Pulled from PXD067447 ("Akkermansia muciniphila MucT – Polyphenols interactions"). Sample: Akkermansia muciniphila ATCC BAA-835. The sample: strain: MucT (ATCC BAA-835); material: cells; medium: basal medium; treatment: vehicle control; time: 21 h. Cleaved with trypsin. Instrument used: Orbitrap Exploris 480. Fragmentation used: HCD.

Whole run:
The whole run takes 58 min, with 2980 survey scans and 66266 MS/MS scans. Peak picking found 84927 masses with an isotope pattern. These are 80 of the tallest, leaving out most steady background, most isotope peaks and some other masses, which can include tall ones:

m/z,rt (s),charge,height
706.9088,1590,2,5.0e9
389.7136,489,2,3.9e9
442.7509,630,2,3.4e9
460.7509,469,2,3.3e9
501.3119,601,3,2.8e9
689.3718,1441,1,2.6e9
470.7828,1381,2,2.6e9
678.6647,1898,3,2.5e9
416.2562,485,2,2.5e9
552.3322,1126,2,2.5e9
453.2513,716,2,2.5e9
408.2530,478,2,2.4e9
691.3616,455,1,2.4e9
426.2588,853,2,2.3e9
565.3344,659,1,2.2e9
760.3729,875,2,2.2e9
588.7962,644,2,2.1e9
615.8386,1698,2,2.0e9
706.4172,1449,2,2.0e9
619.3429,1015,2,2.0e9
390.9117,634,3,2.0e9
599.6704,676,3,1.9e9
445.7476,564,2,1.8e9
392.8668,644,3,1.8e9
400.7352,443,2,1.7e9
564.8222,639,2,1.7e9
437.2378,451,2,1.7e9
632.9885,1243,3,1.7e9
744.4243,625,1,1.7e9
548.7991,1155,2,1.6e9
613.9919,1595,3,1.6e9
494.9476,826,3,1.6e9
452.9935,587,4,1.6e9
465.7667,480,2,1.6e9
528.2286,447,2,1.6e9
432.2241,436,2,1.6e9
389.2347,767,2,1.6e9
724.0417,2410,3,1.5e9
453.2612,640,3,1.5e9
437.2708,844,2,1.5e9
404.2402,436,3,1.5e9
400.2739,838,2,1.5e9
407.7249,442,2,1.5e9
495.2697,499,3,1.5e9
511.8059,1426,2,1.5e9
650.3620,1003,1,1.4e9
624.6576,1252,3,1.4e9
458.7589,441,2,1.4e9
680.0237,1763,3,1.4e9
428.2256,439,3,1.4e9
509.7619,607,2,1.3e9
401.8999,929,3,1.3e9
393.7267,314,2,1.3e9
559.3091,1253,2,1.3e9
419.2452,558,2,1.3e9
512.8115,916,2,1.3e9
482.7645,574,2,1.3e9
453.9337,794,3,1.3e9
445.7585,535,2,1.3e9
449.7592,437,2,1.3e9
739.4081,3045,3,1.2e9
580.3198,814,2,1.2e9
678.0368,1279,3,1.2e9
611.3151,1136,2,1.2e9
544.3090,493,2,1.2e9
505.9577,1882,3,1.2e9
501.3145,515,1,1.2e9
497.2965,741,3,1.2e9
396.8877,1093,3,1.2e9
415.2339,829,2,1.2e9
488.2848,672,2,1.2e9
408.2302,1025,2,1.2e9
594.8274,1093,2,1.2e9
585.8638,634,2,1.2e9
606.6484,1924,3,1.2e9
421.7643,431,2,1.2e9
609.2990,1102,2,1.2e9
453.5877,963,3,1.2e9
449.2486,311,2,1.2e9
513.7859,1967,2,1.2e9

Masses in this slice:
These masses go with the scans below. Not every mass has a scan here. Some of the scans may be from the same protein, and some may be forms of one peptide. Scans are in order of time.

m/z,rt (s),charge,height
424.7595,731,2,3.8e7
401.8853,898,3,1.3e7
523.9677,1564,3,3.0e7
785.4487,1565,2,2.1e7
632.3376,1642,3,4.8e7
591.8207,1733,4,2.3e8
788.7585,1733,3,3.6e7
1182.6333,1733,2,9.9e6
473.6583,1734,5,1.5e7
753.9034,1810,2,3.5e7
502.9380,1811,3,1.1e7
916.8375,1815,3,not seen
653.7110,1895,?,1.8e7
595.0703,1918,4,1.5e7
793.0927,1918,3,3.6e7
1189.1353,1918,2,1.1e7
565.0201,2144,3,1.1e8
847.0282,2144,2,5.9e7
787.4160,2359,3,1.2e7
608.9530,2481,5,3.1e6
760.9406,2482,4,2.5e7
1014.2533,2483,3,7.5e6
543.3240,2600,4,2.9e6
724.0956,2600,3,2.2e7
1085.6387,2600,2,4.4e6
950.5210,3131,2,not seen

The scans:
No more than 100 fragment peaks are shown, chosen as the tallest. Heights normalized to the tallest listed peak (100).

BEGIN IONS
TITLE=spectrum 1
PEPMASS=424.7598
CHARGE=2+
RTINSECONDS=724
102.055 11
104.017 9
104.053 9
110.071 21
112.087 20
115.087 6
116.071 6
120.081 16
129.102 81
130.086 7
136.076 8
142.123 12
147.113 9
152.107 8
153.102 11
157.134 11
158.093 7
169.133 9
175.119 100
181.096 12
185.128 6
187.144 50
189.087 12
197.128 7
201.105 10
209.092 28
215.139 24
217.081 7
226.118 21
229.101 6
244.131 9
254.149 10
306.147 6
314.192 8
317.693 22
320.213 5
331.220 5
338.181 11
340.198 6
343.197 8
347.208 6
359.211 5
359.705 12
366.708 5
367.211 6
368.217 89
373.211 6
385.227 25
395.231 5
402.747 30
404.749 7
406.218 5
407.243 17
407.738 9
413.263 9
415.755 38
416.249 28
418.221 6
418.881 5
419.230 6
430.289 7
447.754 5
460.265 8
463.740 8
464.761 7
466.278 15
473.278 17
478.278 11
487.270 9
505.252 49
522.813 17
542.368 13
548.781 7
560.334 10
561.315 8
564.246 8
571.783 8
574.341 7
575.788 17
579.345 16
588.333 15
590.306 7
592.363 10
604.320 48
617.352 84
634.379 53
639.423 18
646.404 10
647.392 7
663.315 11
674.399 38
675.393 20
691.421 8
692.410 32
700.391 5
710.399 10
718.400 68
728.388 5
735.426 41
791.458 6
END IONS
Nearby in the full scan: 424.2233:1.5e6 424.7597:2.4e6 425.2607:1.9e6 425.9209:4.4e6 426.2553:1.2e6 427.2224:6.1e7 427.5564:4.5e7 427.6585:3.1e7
Best match: LTGFVRR
Match confidence: 99%
Labelled peaks: 175.119 -> y1, 368.217 -> y6²⁺, 617.352 -> y5-NH3, 718.400 -> y6-NH3, 634.379 -> y5, 187.144 -> a2, 735.426 -> y6, 674.399 -> b6, 415.755 -> parent-H2O²⁺, 416.249 -> parent-NH3²⁺, 215.139 -> b2, 317.693 -> y5²⁺, 112.087 -> imm. R-NH3, 120.081 -> imm. F, 359.705 -> y6-NH3²⁺, 254.149 -> b3-H2O, 560.334 -> y4-NH3, 646.404 -> a6, 413.263 -> y3-NH3, 460.265 -> internal GFVR, 314.192 -> y2-NH3, 430.289 -> y3, 197.128 -> b2-H2O, 158.093 -> y1-NH3, 306.147 -> internal TGF, 419.230 -> b4, 331.220 -> y2, 359.211 -> y6-H2O²⁺

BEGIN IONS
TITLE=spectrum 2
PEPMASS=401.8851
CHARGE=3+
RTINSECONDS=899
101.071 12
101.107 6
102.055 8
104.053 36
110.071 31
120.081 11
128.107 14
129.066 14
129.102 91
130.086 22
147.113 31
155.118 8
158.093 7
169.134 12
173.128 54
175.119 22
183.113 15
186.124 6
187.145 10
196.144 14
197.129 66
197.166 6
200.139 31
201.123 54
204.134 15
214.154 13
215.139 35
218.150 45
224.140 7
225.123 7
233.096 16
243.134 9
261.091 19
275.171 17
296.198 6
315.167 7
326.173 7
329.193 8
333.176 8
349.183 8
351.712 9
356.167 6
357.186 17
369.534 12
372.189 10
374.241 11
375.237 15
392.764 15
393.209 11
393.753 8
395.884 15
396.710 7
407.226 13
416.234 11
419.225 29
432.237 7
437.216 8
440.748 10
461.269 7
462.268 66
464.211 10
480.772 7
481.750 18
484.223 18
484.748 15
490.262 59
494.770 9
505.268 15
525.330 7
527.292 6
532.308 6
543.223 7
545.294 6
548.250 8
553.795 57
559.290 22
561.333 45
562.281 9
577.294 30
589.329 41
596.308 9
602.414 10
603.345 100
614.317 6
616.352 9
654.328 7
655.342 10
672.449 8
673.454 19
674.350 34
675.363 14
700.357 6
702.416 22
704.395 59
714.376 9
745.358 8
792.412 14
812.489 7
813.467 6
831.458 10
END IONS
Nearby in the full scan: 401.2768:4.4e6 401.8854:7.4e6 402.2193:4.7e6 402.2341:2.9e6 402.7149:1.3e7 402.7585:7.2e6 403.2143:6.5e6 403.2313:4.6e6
Best match: QIMELGAKDAK
Match confidence: 99%
Labelled peaks: 129.102 -> y1-H2O, 201.123 -> y2-NH3, 218.150 -> y2, 589.329 -> y6, 104.053 -> imm. M, 147.113 -> y1, 200.139 -> y2-H2O, 130.086 -> y1-NH3, 702.416 -> y7, 481.750 -> y9²⁺, 484.223 -> b4-H2O, 484.748 -> b9-H2O²⁺, 395.884 -> parent-H2O³⁺, 214.154 -> a2, 407.226 -> y8-H2O²⁺, 101.071 -> a1, 416.234 -> y8²⁺, 372.189 -> internal GAKD, 831.458 -> y8, 351.712 -> y7²⁺, 333.176 -> y3, 102.055 -> imm. E, 224.140 -> b2-H2O, 225.123 -> b2-NH3, 461.269 -> y4, 654.328 -> b6-H2O, 315.167 -> y3-H2O, 101.107 -> imm. K, 356.167 -> b3-NH3, 532.308 -> y5

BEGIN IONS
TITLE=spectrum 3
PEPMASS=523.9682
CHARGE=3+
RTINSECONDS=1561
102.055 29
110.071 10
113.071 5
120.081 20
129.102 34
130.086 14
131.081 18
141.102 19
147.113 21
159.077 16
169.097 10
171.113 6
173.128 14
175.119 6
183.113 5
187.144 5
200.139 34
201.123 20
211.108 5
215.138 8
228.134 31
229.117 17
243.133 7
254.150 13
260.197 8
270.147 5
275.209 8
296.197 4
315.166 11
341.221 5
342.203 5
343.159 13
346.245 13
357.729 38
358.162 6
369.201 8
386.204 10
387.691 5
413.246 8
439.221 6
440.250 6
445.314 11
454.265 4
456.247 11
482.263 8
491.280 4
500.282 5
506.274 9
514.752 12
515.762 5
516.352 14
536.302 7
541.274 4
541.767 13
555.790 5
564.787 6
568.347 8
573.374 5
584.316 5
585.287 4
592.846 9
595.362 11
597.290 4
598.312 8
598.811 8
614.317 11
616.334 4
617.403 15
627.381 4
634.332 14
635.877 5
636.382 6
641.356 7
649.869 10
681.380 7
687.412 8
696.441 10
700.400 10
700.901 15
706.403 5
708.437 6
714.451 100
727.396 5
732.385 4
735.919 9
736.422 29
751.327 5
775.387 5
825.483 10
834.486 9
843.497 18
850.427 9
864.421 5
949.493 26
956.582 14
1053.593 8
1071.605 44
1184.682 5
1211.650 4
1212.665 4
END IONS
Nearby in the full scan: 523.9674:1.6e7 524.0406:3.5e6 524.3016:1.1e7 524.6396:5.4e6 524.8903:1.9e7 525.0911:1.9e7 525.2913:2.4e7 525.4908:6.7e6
Best match: ASLNIDLEPTAVAKK
Match confidence: 99%
Labelled peaks: 714.451 -> y7, 1071.605 -> y10, 357.729 -> y7²⁺, 200.139 -> internal AK, 129.102 -> y1-H2O, 228.134 -> internal LN, 102.055 -> imm. E, 147.113 -> y1, 201.123 -> internal SL, 843.497 -> y8, 131.081 -> a2, 229.117 -> internal ID, 159.077 -> b2, 617.403 -> y6, 956.582 -> y9, 130.086 -> y1-NH3, 516.352 -> y5, 173.128 -> internal SL-CO, 254.150 -> b3-H2O, 343.159 -> internal NID, 346.245 -> y3, 445.314 -> y4, 614.317 -> b6, 315.166 -> internal SLN, 456.247 -> internal LNID, 386.204 -> b4, 696.441 -> y7-H2O, 825.483 -> y8-H2O, 649.869 -> y12²⁺, 592.846 -> y11²⁺, 1053.593 -> y10-H2O, 215.138 -> internal LE-CO, 482.263 -> b5-NH3, 568.347 -> internal PTAVAK, 275.209 -> y2, 413.246 -> y8-H2O²⁺, 243.133 -> internal LE, 641.356 -> y12-NH3²⁺, 536.302 -> y10²⁺, 171.113 -> internal AV, 440.250 -> internal PTAVA, 358.162 -> internal DLE, 727.396 -> b7, 1184.682 -> y11, 706.403 -> y13²⁺, 183.113 -> internal SL-H2O, 342.203 -> internal IDL, 341.221 -> internal LNI, 270.147 -> internal PTA, 597.290 -> b6-NH3

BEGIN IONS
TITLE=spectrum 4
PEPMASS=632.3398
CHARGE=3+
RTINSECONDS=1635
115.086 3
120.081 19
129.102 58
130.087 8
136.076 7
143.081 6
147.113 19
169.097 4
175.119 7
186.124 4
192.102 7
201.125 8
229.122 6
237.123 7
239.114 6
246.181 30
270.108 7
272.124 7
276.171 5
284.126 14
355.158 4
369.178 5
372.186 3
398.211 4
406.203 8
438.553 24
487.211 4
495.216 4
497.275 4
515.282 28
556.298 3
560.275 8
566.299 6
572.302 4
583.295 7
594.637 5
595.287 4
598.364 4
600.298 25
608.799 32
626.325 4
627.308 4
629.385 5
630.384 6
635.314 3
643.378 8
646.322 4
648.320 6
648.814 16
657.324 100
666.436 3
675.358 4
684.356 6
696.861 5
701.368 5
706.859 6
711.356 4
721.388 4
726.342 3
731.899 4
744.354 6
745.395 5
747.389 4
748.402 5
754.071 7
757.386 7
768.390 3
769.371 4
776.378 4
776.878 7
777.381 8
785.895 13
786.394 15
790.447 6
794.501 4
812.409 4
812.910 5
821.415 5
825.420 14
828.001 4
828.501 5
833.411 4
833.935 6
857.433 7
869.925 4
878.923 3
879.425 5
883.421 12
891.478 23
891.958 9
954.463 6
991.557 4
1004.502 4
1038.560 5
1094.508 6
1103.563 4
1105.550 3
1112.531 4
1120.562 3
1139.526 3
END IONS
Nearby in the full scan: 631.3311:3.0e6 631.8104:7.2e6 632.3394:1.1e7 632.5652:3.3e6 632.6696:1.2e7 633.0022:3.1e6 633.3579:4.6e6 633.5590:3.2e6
Best match: IDGNKESLFTFKPGDVK
Match confidence: 99%
Labelled peaks: 657.324 -> b6, 129.102 -> y1-H2O, 246.181 -> y2, 515.282 -> y5, 891.478 -> y8, 120.081 -> imm. F, 147.113 -> y1, 825.420 -> b15²⁺, 643.378 -> y6, 130.087 -> y1-NH3, 201.125 -> a2, 857.433 -> b8, 270.108 -> internal PGD, 272.124 -> internal GDV, 790.447 -> y7, 744.354 -> b7, 833.935 -> y15²⁺, 684.356 -> y12²⁺, 229.122 -> b2, 748.402 -> y13²⁺, 1038.560 -> y9, 369.178 -> internal PGDV, 594.637 -> y16³⁺, 497.275 -> y5-H2O, 626.325 -> parent-H2O³⁺, 675.358 -> y12-H2O²⁺, 1004.502 -> b9, 1105.550 -> b10, 556.298 -> y15³⁺, 726.342 -> b7-H2O
Probable second peptide in the scan: GKGEDIPADAGTVPPWMTPSGRER/4 at m/z 631.81, with 175.119 -> y1, 186.124 -> b2, 372.186 -> b4, 487.211 -> b5, 600.298 -> b6, 701.368 -> y6, 768.390 -> b8, 883.421 -> b9

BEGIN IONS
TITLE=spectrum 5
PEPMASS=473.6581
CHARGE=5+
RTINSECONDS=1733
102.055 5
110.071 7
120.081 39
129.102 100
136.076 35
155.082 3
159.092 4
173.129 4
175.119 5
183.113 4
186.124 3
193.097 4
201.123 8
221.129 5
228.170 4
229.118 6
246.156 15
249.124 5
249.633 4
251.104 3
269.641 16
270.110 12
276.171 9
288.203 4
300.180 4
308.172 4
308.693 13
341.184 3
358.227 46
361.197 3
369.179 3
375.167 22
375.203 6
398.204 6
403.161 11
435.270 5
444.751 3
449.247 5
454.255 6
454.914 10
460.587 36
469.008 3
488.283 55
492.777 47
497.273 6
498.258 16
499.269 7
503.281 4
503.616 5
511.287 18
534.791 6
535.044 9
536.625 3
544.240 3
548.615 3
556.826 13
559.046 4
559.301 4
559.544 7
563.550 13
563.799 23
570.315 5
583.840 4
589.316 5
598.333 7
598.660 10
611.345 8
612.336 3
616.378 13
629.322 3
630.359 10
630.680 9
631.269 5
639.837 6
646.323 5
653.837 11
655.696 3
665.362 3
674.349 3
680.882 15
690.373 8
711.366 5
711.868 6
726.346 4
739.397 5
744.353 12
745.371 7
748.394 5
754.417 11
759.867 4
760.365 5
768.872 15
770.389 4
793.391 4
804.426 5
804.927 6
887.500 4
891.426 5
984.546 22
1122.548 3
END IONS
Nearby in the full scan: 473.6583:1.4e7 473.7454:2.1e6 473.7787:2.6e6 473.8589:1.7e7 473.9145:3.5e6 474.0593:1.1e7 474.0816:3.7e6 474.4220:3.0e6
Against scan 4, this peptide measures about 469.26 Da heavier. The peaks in common include that scan's b2 and b7. Shifted by that mass: scan 4's y1 to 616.378 (y5 here), y5 to 984.546 (y9 here).
Best match: IDGNKESLFTFKPGDVKLEAR
Match confidence: 99%
Labelled peaks: 488.283 -> y4, 492.777 -> y9²⁺, 358.227 -> y6²⁺, 120.081 -> imm. F, 984.546 -> y9, 246.156 -> y2, 680.882 -> y12²⁺, 616.378 -> y5, 308.693 -> y5²⁺, 556.826 -> y10²⁺, 744.353 -> b7, 270.110 -> internal PGD, 754.417 -> y13²⁺, 630.359 -> y11²⁺, 201.123 -> a2, 454.255 -> y12³⁺, 229.118 -> b2, 375.203 -> y3, 398.204 -> internal KPGD, 497.273 -> internal PGDVK, 175.119 -> y1, 102.055 -> imm. E, 503.616 -> y13³⁺+i, 726.346 -> b7-H2O, 503.281 -> y13³⁺, 300.180 -> y5-NH3²⁺, 887.500 -> y8, 655.696 -> y17³⁺, 369.179 -> internal PGDV

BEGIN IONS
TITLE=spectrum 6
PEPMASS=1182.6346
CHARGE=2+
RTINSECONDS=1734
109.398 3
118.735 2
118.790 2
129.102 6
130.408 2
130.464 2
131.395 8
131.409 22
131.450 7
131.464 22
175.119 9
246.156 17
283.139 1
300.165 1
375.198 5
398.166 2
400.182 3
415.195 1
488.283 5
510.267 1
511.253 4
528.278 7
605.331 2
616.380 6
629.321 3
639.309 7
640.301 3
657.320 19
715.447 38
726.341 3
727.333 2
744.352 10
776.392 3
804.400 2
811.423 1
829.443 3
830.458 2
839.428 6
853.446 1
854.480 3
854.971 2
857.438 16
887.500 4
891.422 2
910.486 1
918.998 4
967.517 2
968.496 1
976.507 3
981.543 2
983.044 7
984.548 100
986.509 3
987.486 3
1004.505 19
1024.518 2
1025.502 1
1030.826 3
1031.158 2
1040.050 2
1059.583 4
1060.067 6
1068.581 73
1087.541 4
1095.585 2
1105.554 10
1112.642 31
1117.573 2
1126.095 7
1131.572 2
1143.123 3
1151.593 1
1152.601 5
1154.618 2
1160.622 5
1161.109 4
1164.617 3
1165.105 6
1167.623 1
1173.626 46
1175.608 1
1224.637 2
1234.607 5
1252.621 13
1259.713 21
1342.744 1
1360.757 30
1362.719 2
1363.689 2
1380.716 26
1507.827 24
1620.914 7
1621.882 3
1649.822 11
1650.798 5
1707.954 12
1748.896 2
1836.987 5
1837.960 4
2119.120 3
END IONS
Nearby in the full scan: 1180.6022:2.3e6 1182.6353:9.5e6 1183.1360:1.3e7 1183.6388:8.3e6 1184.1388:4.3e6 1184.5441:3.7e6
Same neutral mass as scan 5, at another charge and at about the same time. Recurring here: that scan's b7, y1, y2, y3, y4, y5, y8 and y9.
Best match: IDGNKESLFTFKPGDVKLEAR
Match confidence: 99%
Labelled peaks: 984.548 -> y9, 1068.581 -> y19²⁺, 1173.626 -> parent-H2O²⁺, 715.447 -> y6, 1112.642 -> y10, 1360.757 -> y12, 1380.716 -> b12, 1507.827 -> y13, 1259.713 -> y11, 657.320 -> b6, 1004.505 -> b9, 246.156 -> y2, 857.438 -> b8, 1252.621 -> b11, 1707.954 -> y15, 1649.822 -> b15, 744.352 -> b7, 1105.554 -> b10, 175.119 -> y1, 1620.914 -> y14, 983.044 -> y17²⁺, 639.309 -> b6-H2O, 528.278 -> b5, 1126.095 -> y20²⁺, 1060.067 -> b19²⁺, 839.428 -> b8-H2O, 616.380 -> y5, 375.198 -> y3, 1836.987 -> y16, 488.283 -> y4, 1234.607 -> b11-H2O, 918.998 -> y16²⁺, 511.253 -> b5-NH3, 887.500 -> y8, 1087.541 -> b10-H2O, 400.182 -> b4, 829.443 -> a8, 640.301 -> b6-NH3, 987.486 -> b9-NH3, 726.341 -> b7-H2O, 854.480 -> y15²⁺, 2119.120 -> b19, 629.321 -> a6, 976.507 -> a9, 967.517 -> y9-NH3, 1117.573 -> y20-NH3²⁺, 1095.585 -> b20²⁺, 1363.689 -> b12-NH3, 1748.896 -> b16, 727.333 -> b7-NH3, 415.195 -> internal DGNK, 910.486 -> y16-NH3²⁺, 510.267 -> b5-H2O, 300.165 -> internal GNK, 1342.744 -> y12-H2O

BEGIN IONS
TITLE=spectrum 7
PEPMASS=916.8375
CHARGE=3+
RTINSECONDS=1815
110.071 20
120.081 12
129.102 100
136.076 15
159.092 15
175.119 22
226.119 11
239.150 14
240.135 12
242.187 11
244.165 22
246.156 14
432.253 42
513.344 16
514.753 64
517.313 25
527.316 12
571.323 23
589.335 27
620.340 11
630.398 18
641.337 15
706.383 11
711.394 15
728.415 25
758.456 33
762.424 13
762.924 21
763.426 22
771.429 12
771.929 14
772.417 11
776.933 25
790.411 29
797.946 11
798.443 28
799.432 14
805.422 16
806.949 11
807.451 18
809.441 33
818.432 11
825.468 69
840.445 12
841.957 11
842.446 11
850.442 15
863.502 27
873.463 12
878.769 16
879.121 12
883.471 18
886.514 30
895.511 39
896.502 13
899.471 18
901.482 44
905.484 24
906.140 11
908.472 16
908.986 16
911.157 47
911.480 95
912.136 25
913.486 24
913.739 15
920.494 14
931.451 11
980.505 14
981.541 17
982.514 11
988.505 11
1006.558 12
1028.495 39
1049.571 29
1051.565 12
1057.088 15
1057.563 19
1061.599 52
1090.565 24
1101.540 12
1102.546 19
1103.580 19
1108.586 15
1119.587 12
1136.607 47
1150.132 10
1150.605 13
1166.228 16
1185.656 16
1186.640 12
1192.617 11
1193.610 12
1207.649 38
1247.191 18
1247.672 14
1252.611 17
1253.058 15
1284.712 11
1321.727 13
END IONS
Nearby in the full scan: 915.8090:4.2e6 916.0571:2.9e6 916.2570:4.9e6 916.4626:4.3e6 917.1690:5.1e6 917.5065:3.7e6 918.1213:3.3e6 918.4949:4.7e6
Best match: QKEQELKKLDSTLASYQQLTLQR
Match confidence: 90%
Labelled peaks: 1136.607 -> y9, 911.157 -> parent-NH3³⁺, 1207.649 -> y10, 758.456 -> y6, 886.514 -> y7, 1049.571 -> y8, 798.443 -> b14-NH3²⁺, 517.313 -> y4, 763.426 -> b13-NH3²⁺+i, 175.119 -> y1, 762.924 -> b13-NH3²⁺, 630.398 -> y5, 807.451 -> b14²⁺+i, 136.076 -> imm. Y, 711.394 -> y12²⁺, 239.150 -> b2-H2O, 771.929 -> b13²⁺+i, 762.424 -> b13-H2O²⁺, 1119.587 -> y9-NH3, 240.135 -> b2-NH3, 771.429 -> b13²⁺, 120.081 -> b2-H2O²⁺, 806.949 -> b14²⁺, 841.957 -> b15-NH3²⁺, 797.946 -> b14-H2O²⁺, 706.383 -> b12-NH3²⁺

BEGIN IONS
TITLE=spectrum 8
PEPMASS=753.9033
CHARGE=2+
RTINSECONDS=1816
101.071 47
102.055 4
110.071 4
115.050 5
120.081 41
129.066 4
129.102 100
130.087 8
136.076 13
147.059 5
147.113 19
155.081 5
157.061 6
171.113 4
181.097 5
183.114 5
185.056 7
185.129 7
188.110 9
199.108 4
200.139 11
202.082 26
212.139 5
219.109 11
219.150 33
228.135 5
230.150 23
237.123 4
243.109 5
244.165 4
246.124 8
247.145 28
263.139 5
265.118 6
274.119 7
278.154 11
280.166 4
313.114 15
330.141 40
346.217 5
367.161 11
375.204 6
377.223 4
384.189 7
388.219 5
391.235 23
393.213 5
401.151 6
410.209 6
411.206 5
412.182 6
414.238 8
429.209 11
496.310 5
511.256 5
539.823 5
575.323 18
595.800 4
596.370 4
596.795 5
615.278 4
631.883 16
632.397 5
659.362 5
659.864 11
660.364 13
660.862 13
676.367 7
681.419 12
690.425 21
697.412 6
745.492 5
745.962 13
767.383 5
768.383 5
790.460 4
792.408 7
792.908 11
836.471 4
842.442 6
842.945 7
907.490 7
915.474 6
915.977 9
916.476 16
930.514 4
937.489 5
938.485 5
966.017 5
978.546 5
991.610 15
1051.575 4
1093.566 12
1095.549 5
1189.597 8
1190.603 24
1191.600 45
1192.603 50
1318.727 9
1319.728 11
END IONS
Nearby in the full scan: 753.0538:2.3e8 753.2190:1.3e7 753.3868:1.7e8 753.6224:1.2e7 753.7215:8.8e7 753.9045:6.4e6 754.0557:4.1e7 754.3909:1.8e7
Best match: DAKVDAAAGAFVPFK
Match confidence: 90%
Labelled peaks: 129.102 -> y1-H2O, 120.081 -> imm. F, 391.235 -> y3, 147.113 -> y1, 660.862 -> y13²⁺, 1093.566 -> y11, 414.238 -> b4, 130.087 -> y1-NH3, 907.490 -> y9, 978.546 -> y10, 511.256 -> b5-H2O, 836.471 -> y8
Probable second peptide in the scan: SNQVFVYTKPGMDITPTVMK/3 at m/z 752.72, with 202.082 -> b2, 278.154 -> y2, 330.141 -> b3, 377.223 -> y3, 429.209 -> b4, 575.323 -> y5, 676.367 -> y6, 1189.597 -> y11

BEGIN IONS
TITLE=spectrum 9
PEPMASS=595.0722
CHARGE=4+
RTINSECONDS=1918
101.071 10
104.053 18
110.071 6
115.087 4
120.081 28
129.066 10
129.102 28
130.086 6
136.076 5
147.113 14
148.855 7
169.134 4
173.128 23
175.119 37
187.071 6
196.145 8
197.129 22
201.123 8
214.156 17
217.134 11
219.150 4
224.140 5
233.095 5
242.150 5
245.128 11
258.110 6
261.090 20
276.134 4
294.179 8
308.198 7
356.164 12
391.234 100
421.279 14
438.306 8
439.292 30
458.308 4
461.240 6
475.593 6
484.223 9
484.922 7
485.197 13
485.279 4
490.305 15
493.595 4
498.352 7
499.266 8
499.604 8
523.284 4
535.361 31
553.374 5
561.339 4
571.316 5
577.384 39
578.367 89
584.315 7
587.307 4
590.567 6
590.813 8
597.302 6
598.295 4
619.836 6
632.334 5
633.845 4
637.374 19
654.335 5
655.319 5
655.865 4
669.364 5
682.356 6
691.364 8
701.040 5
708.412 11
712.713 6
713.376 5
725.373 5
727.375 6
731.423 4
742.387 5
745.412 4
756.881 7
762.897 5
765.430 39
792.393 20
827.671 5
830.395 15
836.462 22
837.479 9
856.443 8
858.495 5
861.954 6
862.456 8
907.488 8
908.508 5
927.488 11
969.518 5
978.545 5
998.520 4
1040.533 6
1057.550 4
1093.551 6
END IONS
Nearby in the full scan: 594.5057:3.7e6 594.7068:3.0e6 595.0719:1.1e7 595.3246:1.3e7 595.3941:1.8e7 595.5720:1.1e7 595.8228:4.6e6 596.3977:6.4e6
Relative to scan 8, the neutral mass is about 870.47 Da heavier. The peaks in common include that scan's y1, y3, y8, y9, y10 and y11.
Best match: QIMELGAKDAKVDAAAGAFVPFK
Match confidence: 99%
Labelled peaks: 391.234 -> y3, 765.430 -> y7, 129.102 -> y1-H2O, 120.081 -> imm. F, 836.462 -> y8, 197.129 -> internal VP, 261.090 -> internal ME, 637.374 -> y5, 104.053 -> imm. M, 214.156 -> a2, 490.305 -> y4, 147.113 -> y1, 485.197 -> b4-NH3, 356.164 -> b3-NH3, 245.128 -> internal PF, 708.412 -> y6, 217.134 -> internal PF-CO, 101.071 -> a1, 129.066 -> internal GA, 484.223 -> b4-H2O, 907.488 -> y9, 691.364 -> b13-H2O²⁺, 590.813 -> parent-NH3⁴⁺, 862.456 -> b18-H2O²⁺+i, 294.179 -> y2, 584.315 -> b11-H2O²⁺, 861.954 -> b18-H2O²⁺, 590.567 -> parent-H2O⁴⁺, 597.302 -> b5-H2O, 187.071 -> internal DA, 1093.551 -> y11, 258.110 -> internal DAA, 130.086 -> y1-NH3, 712.713 -> y21³⁺, 727.375 -> b14-NH3²⁺, 655.319 -> b6-NH3, 725.373 -> b7-H2O, 654.335 -> b6-H2O, 233.095 -> internal ME-CO, 242.150 -> b2, 762.897 -> b15-NH3²⁺, 224.140 -> b2-H2O, 978.545 -> y10, 1057.550 -> b10, 276.134 -> internal GAF, 169.134 -> internal VP-CO, 598.295 -> b5-NH3, 633.845 -> b12-H2O²⁺

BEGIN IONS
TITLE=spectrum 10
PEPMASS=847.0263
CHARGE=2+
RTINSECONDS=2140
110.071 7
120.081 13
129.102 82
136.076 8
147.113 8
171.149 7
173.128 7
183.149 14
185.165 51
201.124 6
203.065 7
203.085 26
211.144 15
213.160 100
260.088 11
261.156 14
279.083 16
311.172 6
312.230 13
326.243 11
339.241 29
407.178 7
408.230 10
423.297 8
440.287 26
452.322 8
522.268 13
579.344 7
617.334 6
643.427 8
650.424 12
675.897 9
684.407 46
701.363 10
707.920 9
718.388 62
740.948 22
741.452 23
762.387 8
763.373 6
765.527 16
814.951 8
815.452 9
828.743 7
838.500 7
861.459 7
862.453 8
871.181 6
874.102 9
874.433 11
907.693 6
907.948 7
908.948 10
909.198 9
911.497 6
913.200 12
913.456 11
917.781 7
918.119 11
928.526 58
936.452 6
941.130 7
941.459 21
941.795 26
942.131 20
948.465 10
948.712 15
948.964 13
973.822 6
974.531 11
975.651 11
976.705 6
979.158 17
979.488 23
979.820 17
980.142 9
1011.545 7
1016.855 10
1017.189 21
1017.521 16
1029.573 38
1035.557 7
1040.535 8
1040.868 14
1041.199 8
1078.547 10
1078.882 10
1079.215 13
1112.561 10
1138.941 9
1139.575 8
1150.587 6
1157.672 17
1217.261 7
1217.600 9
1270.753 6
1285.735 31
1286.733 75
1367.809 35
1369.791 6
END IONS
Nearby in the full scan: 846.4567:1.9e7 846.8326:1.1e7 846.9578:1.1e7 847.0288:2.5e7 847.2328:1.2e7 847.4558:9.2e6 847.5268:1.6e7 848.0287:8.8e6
Best match: LVLPLKTPIPVNFNK
Match confidence: 99%
Labelled peaks: 213.160 -> b2, 129.102 -> y1-H2O, 718.388 -> y6, 928.526 -> y8, 185.165 -> a2, 684.407 -> y12²⁺, 1029.573 -> y9, 1367.809 -> y12, 339.241 -> internal PLK, 440.287 -> internal PLKT, 741.452 -> y13²⁺+i, 740.948 -> y13²⁺, 1157.672 -> y10, 765.527 -> b7, 261.156 -> y2, 522.268 -> y4, 120.081 -> imm. F, 650.424 -> internal PLKTPI, 975.651 -> b9, 326.243 -> b3, 701.363 -> y6-NH3, 408.230 -> y3, 675.897 -> y12-NH3²⁺, 452.322 -> internal LPLK, 423.297 -> b4, 147.113 -> y1, 579.344 -> y10²⁺, 911.497 -> y8-NH3, 1270.753 -> y11, 311.172 -> internal PVN

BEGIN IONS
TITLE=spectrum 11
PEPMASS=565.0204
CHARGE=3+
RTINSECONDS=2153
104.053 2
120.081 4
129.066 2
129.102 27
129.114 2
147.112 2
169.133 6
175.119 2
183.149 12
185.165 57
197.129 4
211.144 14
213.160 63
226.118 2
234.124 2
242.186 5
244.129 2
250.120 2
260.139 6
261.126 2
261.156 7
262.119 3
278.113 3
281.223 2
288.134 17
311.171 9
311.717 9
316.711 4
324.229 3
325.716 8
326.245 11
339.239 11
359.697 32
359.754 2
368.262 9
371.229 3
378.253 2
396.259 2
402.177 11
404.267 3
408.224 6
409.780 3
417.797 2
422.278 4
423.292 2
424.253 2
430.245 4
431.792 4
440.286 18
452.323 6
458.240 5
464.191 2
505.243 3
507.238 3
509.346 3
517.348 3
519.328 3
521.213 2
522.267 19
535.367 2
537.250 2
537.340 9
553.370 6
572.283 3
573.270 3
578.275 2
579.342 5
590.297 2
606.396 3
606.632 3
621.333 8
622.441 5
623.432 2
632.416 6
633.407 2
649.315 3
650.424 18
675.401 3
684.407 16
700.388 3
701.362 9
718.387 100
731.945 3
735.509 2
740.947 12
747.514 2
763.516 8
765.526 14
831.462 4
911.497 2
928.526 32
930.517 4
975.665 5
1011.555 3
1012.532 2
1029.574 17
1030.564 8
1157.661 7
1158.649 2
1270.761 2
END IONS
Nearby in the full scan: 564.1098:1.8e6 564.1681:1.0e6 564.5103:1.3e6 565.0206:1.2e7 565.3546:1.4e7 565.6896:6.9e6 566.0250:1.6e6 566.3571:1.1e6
The same neutral mass as scan 10, in a different charge state and at about the same time. Recurring here: that scan's y6, y8, y9, y10, y10²⁺, y11, y12²⁺ and y13²⁺.
Best match: LVLPLKTPIPVNFNK
Match confidence: 99%
Labelled peaks: 718.387 -> y6, 213.160 -> b2, 185.165 -> a2, 928.526 -> y8, 359.697 -> y6²⁺, 129.102 -> y1-H2O, 522.267 -> y4, 440.286 -> internal PLKT, 650.424 -> internal PLKTPI, 1029.574 -> y9, 684.407 -> y12²⁺, 765.526 -> b7, 211.144 -> internal LP, 740.947 -> y13²⁺, 183.149 -> internal LP-CO, 339.239 -> internal PLK, 326.245 -> b3, 311.171 -> y5²⁺, 537.340 -> internal PLKTP, 701.362 -> y6-NH3, 621.333 -> y5, 261.156 -> y2, 1157.661 -> y10, 452.323 -> internal LPLK, 169.133 -> internal PV-CO, 408.224 -> y3, 975.665 -> b9, 579.342 -> y10²⁺, 458.240 -> internal PVNF, 242.186 -> internal LK, 120.081 -> imm. F, 197.129 -> internal PV, 831.462 -> y7, 431.792 -> b8²⁺, 505.243 -> y4-NH3, 262.119 -> internal NF, 572.283 -> internal PVNFN, 324.229 -> b6-NH3²⁺, 1011.555 -> y9-H2O, 675.401 -> y12-H2O²⁺, 731.945 -> y13-H2O²⁺, 1270.761 -> y11, 747.514 -> b7-H2O, 147.112 -> y1, 911.497 -> y8-NH3, 234.124 -> internal NF-CO, 423.292 -> b4, 1012.532 -> y9-NH3, 424.253 -> internal IPVN, 244.129 -> y2-NH3

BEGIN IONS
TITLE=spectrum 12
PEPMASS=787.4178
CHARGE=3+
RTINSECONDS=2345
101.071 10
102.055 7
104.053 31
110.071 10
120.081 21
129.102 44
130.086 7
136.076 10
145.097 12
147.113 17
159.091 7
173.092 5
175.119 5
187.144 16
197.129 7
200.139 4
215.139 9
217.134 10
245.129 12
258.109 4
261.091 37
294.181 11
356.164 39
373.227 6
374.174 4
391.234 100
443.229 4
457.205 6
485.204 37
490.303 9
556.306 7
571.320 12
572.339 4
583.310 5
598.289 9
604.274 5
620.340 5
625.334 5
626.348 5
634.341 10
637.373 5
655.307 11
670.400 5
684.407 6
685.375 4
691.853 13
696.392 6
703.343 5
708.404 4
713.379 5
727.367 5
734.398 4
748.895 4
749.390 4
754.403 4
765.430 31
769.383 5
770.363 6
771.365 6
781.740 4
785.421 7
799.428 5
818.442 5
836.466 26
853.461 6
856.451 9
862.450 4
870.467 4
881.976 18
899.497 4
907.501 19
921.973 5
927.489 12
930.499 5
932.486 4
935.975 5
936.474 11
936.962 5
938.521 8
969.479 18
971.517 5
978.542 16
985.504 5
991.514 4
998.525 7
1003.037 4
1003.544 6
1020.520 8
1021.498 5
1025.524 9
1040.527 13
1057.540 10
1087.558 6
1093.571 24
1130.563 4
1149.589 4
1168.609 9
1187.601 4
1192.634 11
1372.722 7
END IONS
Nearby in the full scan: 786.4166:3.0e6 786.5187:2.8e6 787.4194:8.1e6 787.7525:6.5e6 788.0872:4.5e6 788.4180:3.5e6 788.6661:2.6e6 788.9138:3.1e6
Compared with scan 9, the neutral mass is about 17.03 Da lighter. Recurring here: scan 9's y4, y5, y6, y7, y8, y9, y10 and y11.
Best match: [-17.0265]-QIMELGAKDAKVDAAAGAFVPFK
Match confidence: 99%
Labelled peaks: 391.234 -> y3, 129.102 -> y1-H2O, 356.164 -> b3, 261.091 -> internal ME, 485.204 -> b4, 104.053 -> imm. M, 765.430 -> y7, 836.466 -> y8, 1093.571 -> y11, 120.081 -> imm. F, 907.501 -> y9, 881.976 -> y18²⁺, 969.479 -> b9, 147.113 -> y1, 978.542 -> y10, 691.853 -> b13²⁺, 245.129 -> internal PF, 294.181 -> y2, 655.307 -> b6, 936.474 -> b19²⁺+i, 1192.634 -> y12, 217.134 -> internal PF-CO, 634.341 -> b12²⁺, 101.071 -> imm. Q, 1025.524 -> b21-NH3²⁺, 1168.609 -> b11, 490.303 -> y4, 598.289 -> b5, 938.521 -> y19²⁺, 102.055 -> imm. E, 130.086 -> y1-NH3, 197.129 -> a2, 1003.544 -> y20²⁺+i, 853.461 -> y17²⁺, 696.392 -> y14²⁺, 727.367 -> b14²⁺, 625.334 -> b12-H2O²⁺, 637.373 -> y5, 620.340 -> y5-NH3, 935.975 -> b19²⁺, 985.504 -> b20²⁺, 200.139 -> internal AK, 708.404 -> y6, 1003.037 -> y20²⁺, 258.109 -> internal DAA, 374.174 -> internal IME, 781.740 -> parent-NH3³⁺, 862.450 -> b18²⁺

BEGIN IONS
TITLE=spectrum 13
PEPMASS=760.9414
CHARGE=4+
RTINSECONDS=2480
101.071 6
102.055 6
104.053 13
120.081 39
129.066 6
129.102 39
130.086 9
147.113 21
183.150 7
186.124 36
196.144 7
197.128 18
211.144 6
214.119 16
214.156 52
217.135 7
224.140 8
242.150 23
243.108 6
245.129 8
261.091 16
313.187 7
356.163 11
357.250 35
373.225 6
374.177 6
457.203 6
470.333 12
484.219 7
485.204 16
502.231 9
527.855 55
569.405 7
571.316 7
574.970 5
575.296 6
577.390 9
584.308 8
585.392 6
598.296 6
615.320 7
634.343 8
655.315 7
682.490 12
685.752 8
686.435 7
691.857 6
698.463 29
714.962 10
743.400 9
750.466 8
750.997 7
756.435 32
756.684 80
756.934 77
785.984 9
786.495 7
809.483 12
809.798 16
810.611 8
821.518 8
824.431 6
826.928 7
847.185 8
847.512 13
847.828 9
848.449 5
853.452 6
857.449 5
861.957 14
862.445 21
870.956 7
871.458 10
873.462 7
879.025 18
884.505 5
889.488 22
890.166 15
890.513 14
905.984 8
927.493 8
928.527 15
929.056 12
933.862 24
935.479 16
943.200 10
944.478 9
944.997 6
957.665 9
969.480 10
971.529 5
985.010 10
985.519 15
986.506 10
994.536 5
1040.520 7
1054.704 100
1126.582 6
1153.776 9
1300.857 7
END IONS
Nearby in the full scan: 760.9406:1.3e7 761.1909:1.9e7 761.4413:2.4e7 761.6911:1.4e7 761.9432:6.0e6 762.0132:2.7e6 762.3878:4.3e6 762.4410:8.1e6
Against scan 9, the neutral mass is about 663.48 Da heavier. The peaks in common include that scan's b2 and y1. Shifted by that mass, divided by the ion's charge: that scan's y2 to 957.665 (y8 here), y3 to 1054.704 (y9 here), y4 to 1153.776 (y10 here), y5 to 1300.857 (y11 here), y21³⁺ to 933.862 (y27³⁺ here).
Best match: QIMELGAKDAKVDAAAGAFVPFKLVLPLK
Match confidence: 99%
Labelled peaks: 1054.704 -> y9, 756.684 -> parent-NH3⁴⁺, 756.934 -> parent-NH3⁴⁺+i, 527.855 -> y9²⁺, 214.156 -> a2, 129.102 -> y1-H2O, 120.081 -> imm. F, 357.250 -> y3, 756.435 -> parent-H2O⁴⁺, 698.463 -> internal PFKLVL, 933.862 -> y27³⁺, 242.150 -> b2, 862.445 -> b18-NH3²⁺, 147.113 -> y1, 879.025 -> y17²⁺, 197.128 -> internal VP, 261.091 -> internal ME, 214.119 -> internal AAA, 935.479 -> b19-H2O²⁺, 485.204 -> b4-NH3, 985.519 -> b20-NH3²⁺, 861.957 -> b18-H2O²⁺, 104.053 -> imm. M, 847.512 -> y25³⁺+i, 470.333 -> y4, 682.490 -> y6, 809.483 -> y24³⁺, 356.163 -> b3-NH3, 986.506 -> b9, 969.480 -> b9-NH3, 871.458 -> b8, 985.010 -> b20-H2O²⁺, 714.962 -> y13²⁺, 130.086 -> y1-NH3, 785.984 -> y15²⁺, 502.231 -> b4, 944.478 -> b19²⁺, 1153.776 -> y10, 957.665 -> y8, 577.390 -> y10²⁺, 224.140 -> b2-H2O, 634.343 -> b12-NH3²⁺, 584.308 -> b11-H2O²⁺, 245.129 -> internal PF, 685.752 -> y20³⁺, 821.518 -> y16²⁺, 750.466 -> y14²⁺, 847.185 -> y25³⁺, 1300.857 -> y11, 484.219 -> b4-H2O, 217.135 -> internal PF-CO, 1040.520 -> b10-NH3, 615.320 -> b5, 183.150 -> internal LP-CO, 686.435 -> y12²⁺, 655.315 -> b6-NH3, 870.956 -> b18²⁺, 826.928 -> b17-NH3²⁺, 569.405 -> y5, 373.225 -> internal PFK, 211.144 -> internal LP, 129.066 -> internal GA, 101.071 -> a1, 374.177 -> internal IME, 102.055 -> imm. E, 598.296 -> b5-NH3, 691.857 -> b13-NH3²⁺, 853.452 -> b8-H2O

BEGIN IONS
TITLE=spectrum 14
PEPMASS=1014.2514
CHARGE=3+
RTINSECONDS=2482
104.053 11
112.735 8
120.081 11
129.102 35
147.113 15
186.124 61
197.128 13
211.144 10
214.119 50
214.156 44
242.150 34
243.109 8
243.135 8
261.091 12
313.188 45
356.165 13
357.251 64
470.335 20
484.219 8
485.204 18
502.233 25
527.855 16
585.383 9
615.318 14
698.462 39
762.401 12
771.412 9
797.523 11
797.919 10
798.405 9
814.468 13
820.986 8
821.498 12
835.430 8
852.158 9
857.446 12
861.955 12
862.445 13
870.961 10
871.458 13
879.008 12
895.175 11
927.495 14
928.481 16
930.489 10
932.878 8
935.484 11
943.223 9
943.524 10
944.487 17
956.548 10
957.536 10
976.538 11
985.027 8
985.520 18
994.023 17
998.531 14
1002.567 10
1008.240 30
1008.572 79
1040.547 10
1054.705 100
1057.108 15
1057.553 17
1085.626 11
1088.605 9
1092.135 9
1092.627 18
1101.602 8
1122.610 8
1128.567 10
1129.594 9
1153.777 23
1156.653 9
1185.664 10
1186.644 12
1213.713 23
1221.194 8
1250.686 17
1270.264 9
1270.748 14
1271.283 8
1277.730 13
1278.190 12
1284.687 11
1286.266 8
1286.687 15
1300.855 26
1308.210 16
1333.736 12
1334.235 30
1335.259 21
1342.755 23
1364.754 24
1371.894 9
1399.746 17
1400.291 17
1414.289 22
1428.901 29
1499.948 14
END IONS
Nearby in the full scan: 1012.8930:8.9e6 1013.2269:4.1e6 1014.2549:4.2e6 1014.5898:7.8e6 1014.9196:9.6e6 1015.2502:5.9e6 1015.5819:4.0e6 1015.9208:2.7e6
Same neutral mass as scan 13, in a different charge state and at about the same time. Recurring here: that scan's y1, y3, y4, y9, y9²⁺, y10, y11 and y17²⁺.
Best match: QIMELGAKDAKVDAAAGAFVPFKLVLPLK
Match confidence: 99%
Labelled peaks: 1054.705 -> y9, 1008.572 -> parent-NH3³⁺, 357.251 -> y3, 214.119 -> internal AAA, 214.156 -> a2, 698.462 -> internal PFKLVL, 129.102 -> y1-H2O, 242.150 -> b2, 1008.240 -> parent-H2O³⁺, 1334.235 -> b26-NH3²⁺, 1428.901 -> y13, 1300.855 -> y11, 502.233 -> b4, 1153.777 -> y10, 1213.713 -> y24²⁺, 1342.755 -> b26²⁺, 470.335 -> y4, 985.520 -> b20-NH3²⁺, 485.204 -> b4-NH3, 1400.291 -> y27²⁺, 994.023 -> b20²⁺, 1057.553 -> b10, 1399.746 -> b13, 944.487 -> b19²⁺, 527.855 -> y9²⁺, 147.113 -> y1, 1499.948 -> y14, 615.318 -> b5, 871.458 -> b8, 862.445 -> b18-NH3²⁺, 356.165 -> b3-NH3, 197.128 -> internal VP, 879.008 -> y17²⁺, 821.498 -> y16²⁺, 1333.736 -> b26-H2O²⁺, 261.091 -> internal ME, 861.955 -> b18-H2O²⁺, 762.401 -> b15-H2O²⁺, 1085.626 -> y21²⁺, 935.484 -> b19-H2O²⁺, 120.081 -> imm. F, 1284.687 -> b12, 104.053 -> imm. M, 211.144 -> internal LP, 870.961 -> b18²⁺, 797.919 -> b16-H2O²⁺, 1371.894 -> y12, 771.412 -> b15²⁺, 798.405 -> b16-NH3²⁺, 1270.264 -> y25²⁺, 484.219 -> b4-H2O, 985.027 -> b20-H2O²⁺, 243.135 -> internal EL, 835.430 -> b17²⁺

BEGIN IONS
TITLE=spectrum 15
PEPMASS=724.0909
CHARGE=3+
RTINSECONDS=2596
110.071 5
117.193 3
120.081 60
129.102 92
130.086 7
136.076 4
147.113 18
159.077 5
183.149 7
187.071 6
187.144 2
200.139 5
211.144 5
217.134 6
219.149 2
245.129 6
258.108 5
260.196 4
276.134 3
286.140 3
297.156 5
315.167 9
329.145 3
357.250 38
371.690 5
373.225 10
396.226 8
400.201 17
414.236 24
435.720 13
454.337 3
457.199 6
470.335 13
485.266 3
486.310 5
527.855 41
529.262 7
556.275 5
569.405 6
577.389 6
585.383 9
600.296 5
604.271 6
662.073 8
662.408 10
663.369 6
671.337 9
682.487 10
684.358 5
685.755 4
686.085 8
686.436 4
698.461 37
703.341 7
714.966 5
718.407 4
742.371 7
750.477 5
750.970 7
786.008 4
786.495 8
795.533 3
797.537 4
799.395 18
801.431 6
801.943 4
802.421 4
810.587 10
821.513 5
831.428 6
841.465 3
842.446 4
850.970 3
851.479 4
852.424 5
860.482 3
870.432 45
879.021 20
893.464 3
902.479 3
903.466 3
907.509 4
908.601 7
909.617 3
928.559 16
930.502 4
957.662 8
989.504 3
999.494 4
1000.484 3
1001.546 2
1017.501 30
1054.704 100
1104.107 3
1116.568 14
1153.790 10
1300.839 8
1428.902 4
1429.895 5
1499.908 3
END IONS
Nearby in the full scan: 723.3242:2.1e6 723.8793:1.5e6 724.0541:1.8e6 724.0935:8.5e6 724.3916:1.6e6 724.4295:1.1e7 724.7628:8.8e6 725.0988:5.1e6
Compared with scan 8, this peptide measures about 663.46 Da heavier. Shared peaks include that scan's b4 and y1. Shifted by that mass: scan 8's y3 to 1054.704 (y9 here).
Best match: DAKVDAAAGAFVPFKLVLPLK
Match confidence: 99%
Labelled peaks: 1054.704 -> y9, 129.102 -> y1-H2O, 120.081 -> imm. F, 870.432 -> b10, 527.855 -> y9²⁺, 357.250 -> y3, 698.461 -> internal PFKLVL, 1017.501 -> b11, 414.236 -> b4, 879.021 -> y17²⁺, 799.395 -> b9, 147.113 -> y1, 400.201 -> b9²⁺, 928.559 -> y18²⁺, 1116.568 -> b12, 435.720 -> b10²⁺, 470.335 -> y4, 682.487 -> y6, 662.408 -> y19³⁺+i, 373.225 -> internal PFK, 810.587 -> y7, 315.167 -> b3, 671.337 -> b7, 1300.839 -> y11, 396.226 -> b4-H2O, 686.085 -> y20³⁺+i, 662.073 -> y19³⁺, 742.371 -> b8, 130.086 -> y1-NH3, 183.149 -> internal LP-CO, 529.262 -> b5, 217.134 -> internal PF-CO, 577.389 -> y10²⁺, 801.431 -> b16²⁺, 569.405 -> y5, 245.129 -> internal PF, 187.071 -> b2, 159.077 -> a2, 600.296 -> b6, 750.477 -> y14²⁺, 486.310 -> internal PFKL, 211.144 -> internal LP, 821.513 -> y16²⁺, 297.156 -> b3-H2O, 371.690 -> b8²⁺, 852.424 -> b10-H2O, 1429.895 -> y13+i, 258.108 -> internal DAA, 200.139 -> internal AK, 260.196 -> y2, 685.755 -> y20³⁺, 1428.902 -> y13, 999.494 -> b11-H2O, 686.436 -> y12²⁺, 851.479 -> b17²⁺+i, 907.509 -> b18²⁺, 286.140 -> internal VDA, 989.504 -> a11, 454.337 -> internal KLVL, 276.134 -> internal GAF, 329.145 -> internal DAAA, 850.970 -> b17²⁺, 1000.484 -> b11-NH3

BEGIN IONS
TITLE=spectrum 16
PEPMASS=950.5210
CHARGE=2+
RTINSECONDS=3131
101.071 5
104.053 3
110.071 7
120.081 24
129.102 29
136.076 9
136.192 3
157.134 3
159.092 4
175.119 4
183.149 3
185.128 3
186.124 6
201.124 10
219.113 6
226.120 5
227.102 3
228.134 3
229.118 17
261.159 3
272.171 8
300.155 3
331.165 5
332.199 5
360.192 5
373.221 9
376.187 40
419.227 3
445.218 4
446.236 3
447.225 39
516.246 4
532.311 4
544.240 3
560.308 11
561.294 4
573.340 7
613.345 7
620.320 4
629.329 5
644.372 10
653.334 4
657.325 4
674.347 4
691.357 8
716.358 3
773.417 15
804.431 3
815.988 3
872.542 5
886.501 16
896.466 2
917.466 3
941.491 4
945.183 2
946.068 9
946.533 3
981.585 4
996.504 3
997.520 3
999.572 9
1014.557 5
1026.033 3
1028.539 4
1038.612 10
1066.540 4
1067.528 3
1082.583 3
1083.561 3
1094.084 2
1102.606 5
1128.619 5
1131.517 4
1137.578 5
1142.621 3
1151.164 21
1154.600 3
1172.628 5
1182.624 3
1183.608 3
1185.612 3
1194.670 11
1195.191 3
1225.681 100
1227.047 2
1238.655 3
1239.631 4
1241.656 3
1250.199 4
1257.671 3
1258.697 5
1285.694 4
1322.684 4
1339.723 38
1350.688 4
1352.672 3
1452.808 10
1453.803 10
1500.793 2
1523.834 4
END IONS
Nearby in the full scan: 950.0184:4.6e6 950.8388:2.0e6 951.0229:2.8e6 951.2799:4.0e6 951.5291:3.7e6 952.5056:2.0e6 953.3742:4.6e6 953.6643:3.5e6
Best match: unassigned
Several fragments fit a peptide of similar m/z: DLFALNPELLEASITPR/2 at m/z 950.02, with 175.119 -> y1, 229.118 -> b2, 272.171 -> y2, 373.221 -> y3, 376.187 -> b3, 447.225 -> b4, 560.308 -> b5, 644.372 -> y6, 674.347 -> b6, 773.417 -> y7, 886.501 -> y8, 1128.619 -> y10, 1225.681 -> y11, 1339.723 -> y12, 1452.808 -> y13, 1523.834 -> y14

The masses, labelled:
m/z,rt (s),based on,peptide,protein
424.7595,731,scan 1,LTGFVRR,Cell division protein FtsA (B2UR42)
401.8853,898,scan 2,QIMELGAKDAK,Cell division protein FtsA (B2UR42)
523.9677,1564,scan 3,ASLNIDLEPTAVAKK,Cell division protein FtsA (B2UR42)
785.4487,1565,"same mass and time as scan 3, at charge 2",ASLNIDLEPTAVAKK,Cell division protein FtsA (B2UR42)
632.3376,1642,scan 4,IDGNKESLFTFKPGDVK,Cell division protein FtsA (B2UR42)
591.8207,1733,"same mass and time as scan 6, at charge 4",IDGNKESLFTFKPGDVKLEAR,Cell division protein FtsA (B2UR42)
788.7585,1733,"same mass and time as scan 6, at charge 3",IDGNKESLFTFKPGDVKLEAR,Cell division protein FtsA (B2UR42)
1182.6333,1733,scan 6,IDGNKESLFTFKPGDVKLEAR,Cell division protein FtsA (B2UR42)
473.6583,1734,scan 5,IDGNKESLFTFKPGDVKLEAR,Cell division protein FtsA (B2UR42)
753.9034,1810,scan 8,DAKVDAAAGAFVPFK,Cell division protein FtsA (B2UR42)
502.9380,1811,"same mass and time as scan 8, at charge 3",DAKVDAAAGAFVPFK,Cell division protein FtsA (B2UR42)
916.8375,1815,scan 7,QKEQELKKLDSTLASYQQLTLQR,Cell division protein FtsA (B2UR42)
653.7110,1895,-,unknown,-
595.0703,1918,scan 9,QIMELGAKDAKVDAAAGAFVPFK,Cell division protein FtsA (B2UR42)
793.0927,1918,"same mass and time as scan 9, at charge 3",QIMELGAKDAKVDAAAGAFVPFK,Cell division protein FtsA (B2UR42)
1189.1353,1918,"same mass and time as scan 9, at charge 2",QIMELGAKDAKVDAAAGAFVPFK,Cell division protein FtsA (B2UR42)
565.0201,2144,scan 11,LVLPLKTPIPVNFNK,Cell division protein FtsA (B2UR42)
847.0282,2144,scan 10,LVLPLKTPIPVNFNK,Cell division protein FtsA (B2UR42)
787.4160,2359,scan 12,[-17.0265]-QIMELGAKDAKVDAAAGAFVPFK,Cell division protein FtsA (B2UR42)
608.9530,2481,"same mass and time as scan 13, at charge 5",QIMELGAKDAKVDAAAGAFVPFKLVLPLK,Cell division protein FtsA (B2UR42)
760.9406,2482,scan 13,QIMELGAKDAKVDAAAGAFVPFKLVLPLK,Cell division protein FtsA (B2UR42)
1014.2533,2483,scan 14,QIMELGAKDAKVDAAAGAFVPFKLVLPLK,Cell division protein FtsA (B2UR42)
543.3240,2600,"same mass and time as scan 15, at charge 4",DAKVDAAAGAFVPFKLVLPLK,Cell division protein FtsA (B2UR42)
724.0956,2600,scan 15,DAKVDAAAGAFVPFKLVLPLK,Cell division protein FtsA (B2UR42)
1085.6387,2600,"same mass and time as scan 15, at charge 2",DAKVDAAAGAFVPFKLVLPLK,Cell division protein FtsA (B2UR42)
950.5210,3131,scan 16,unknown,-

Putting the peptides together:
- Scans 1, 2, 3, 4, 5, 6, 7, 8, 9, 10, 11, 12, 13, 14 and 15: 11 peptides of Cell division protein FtsA (Amuc_1101, B2UR42). These scans cover residues 335-349, 407-429, 515-521 and 536-594 of its 594 residues.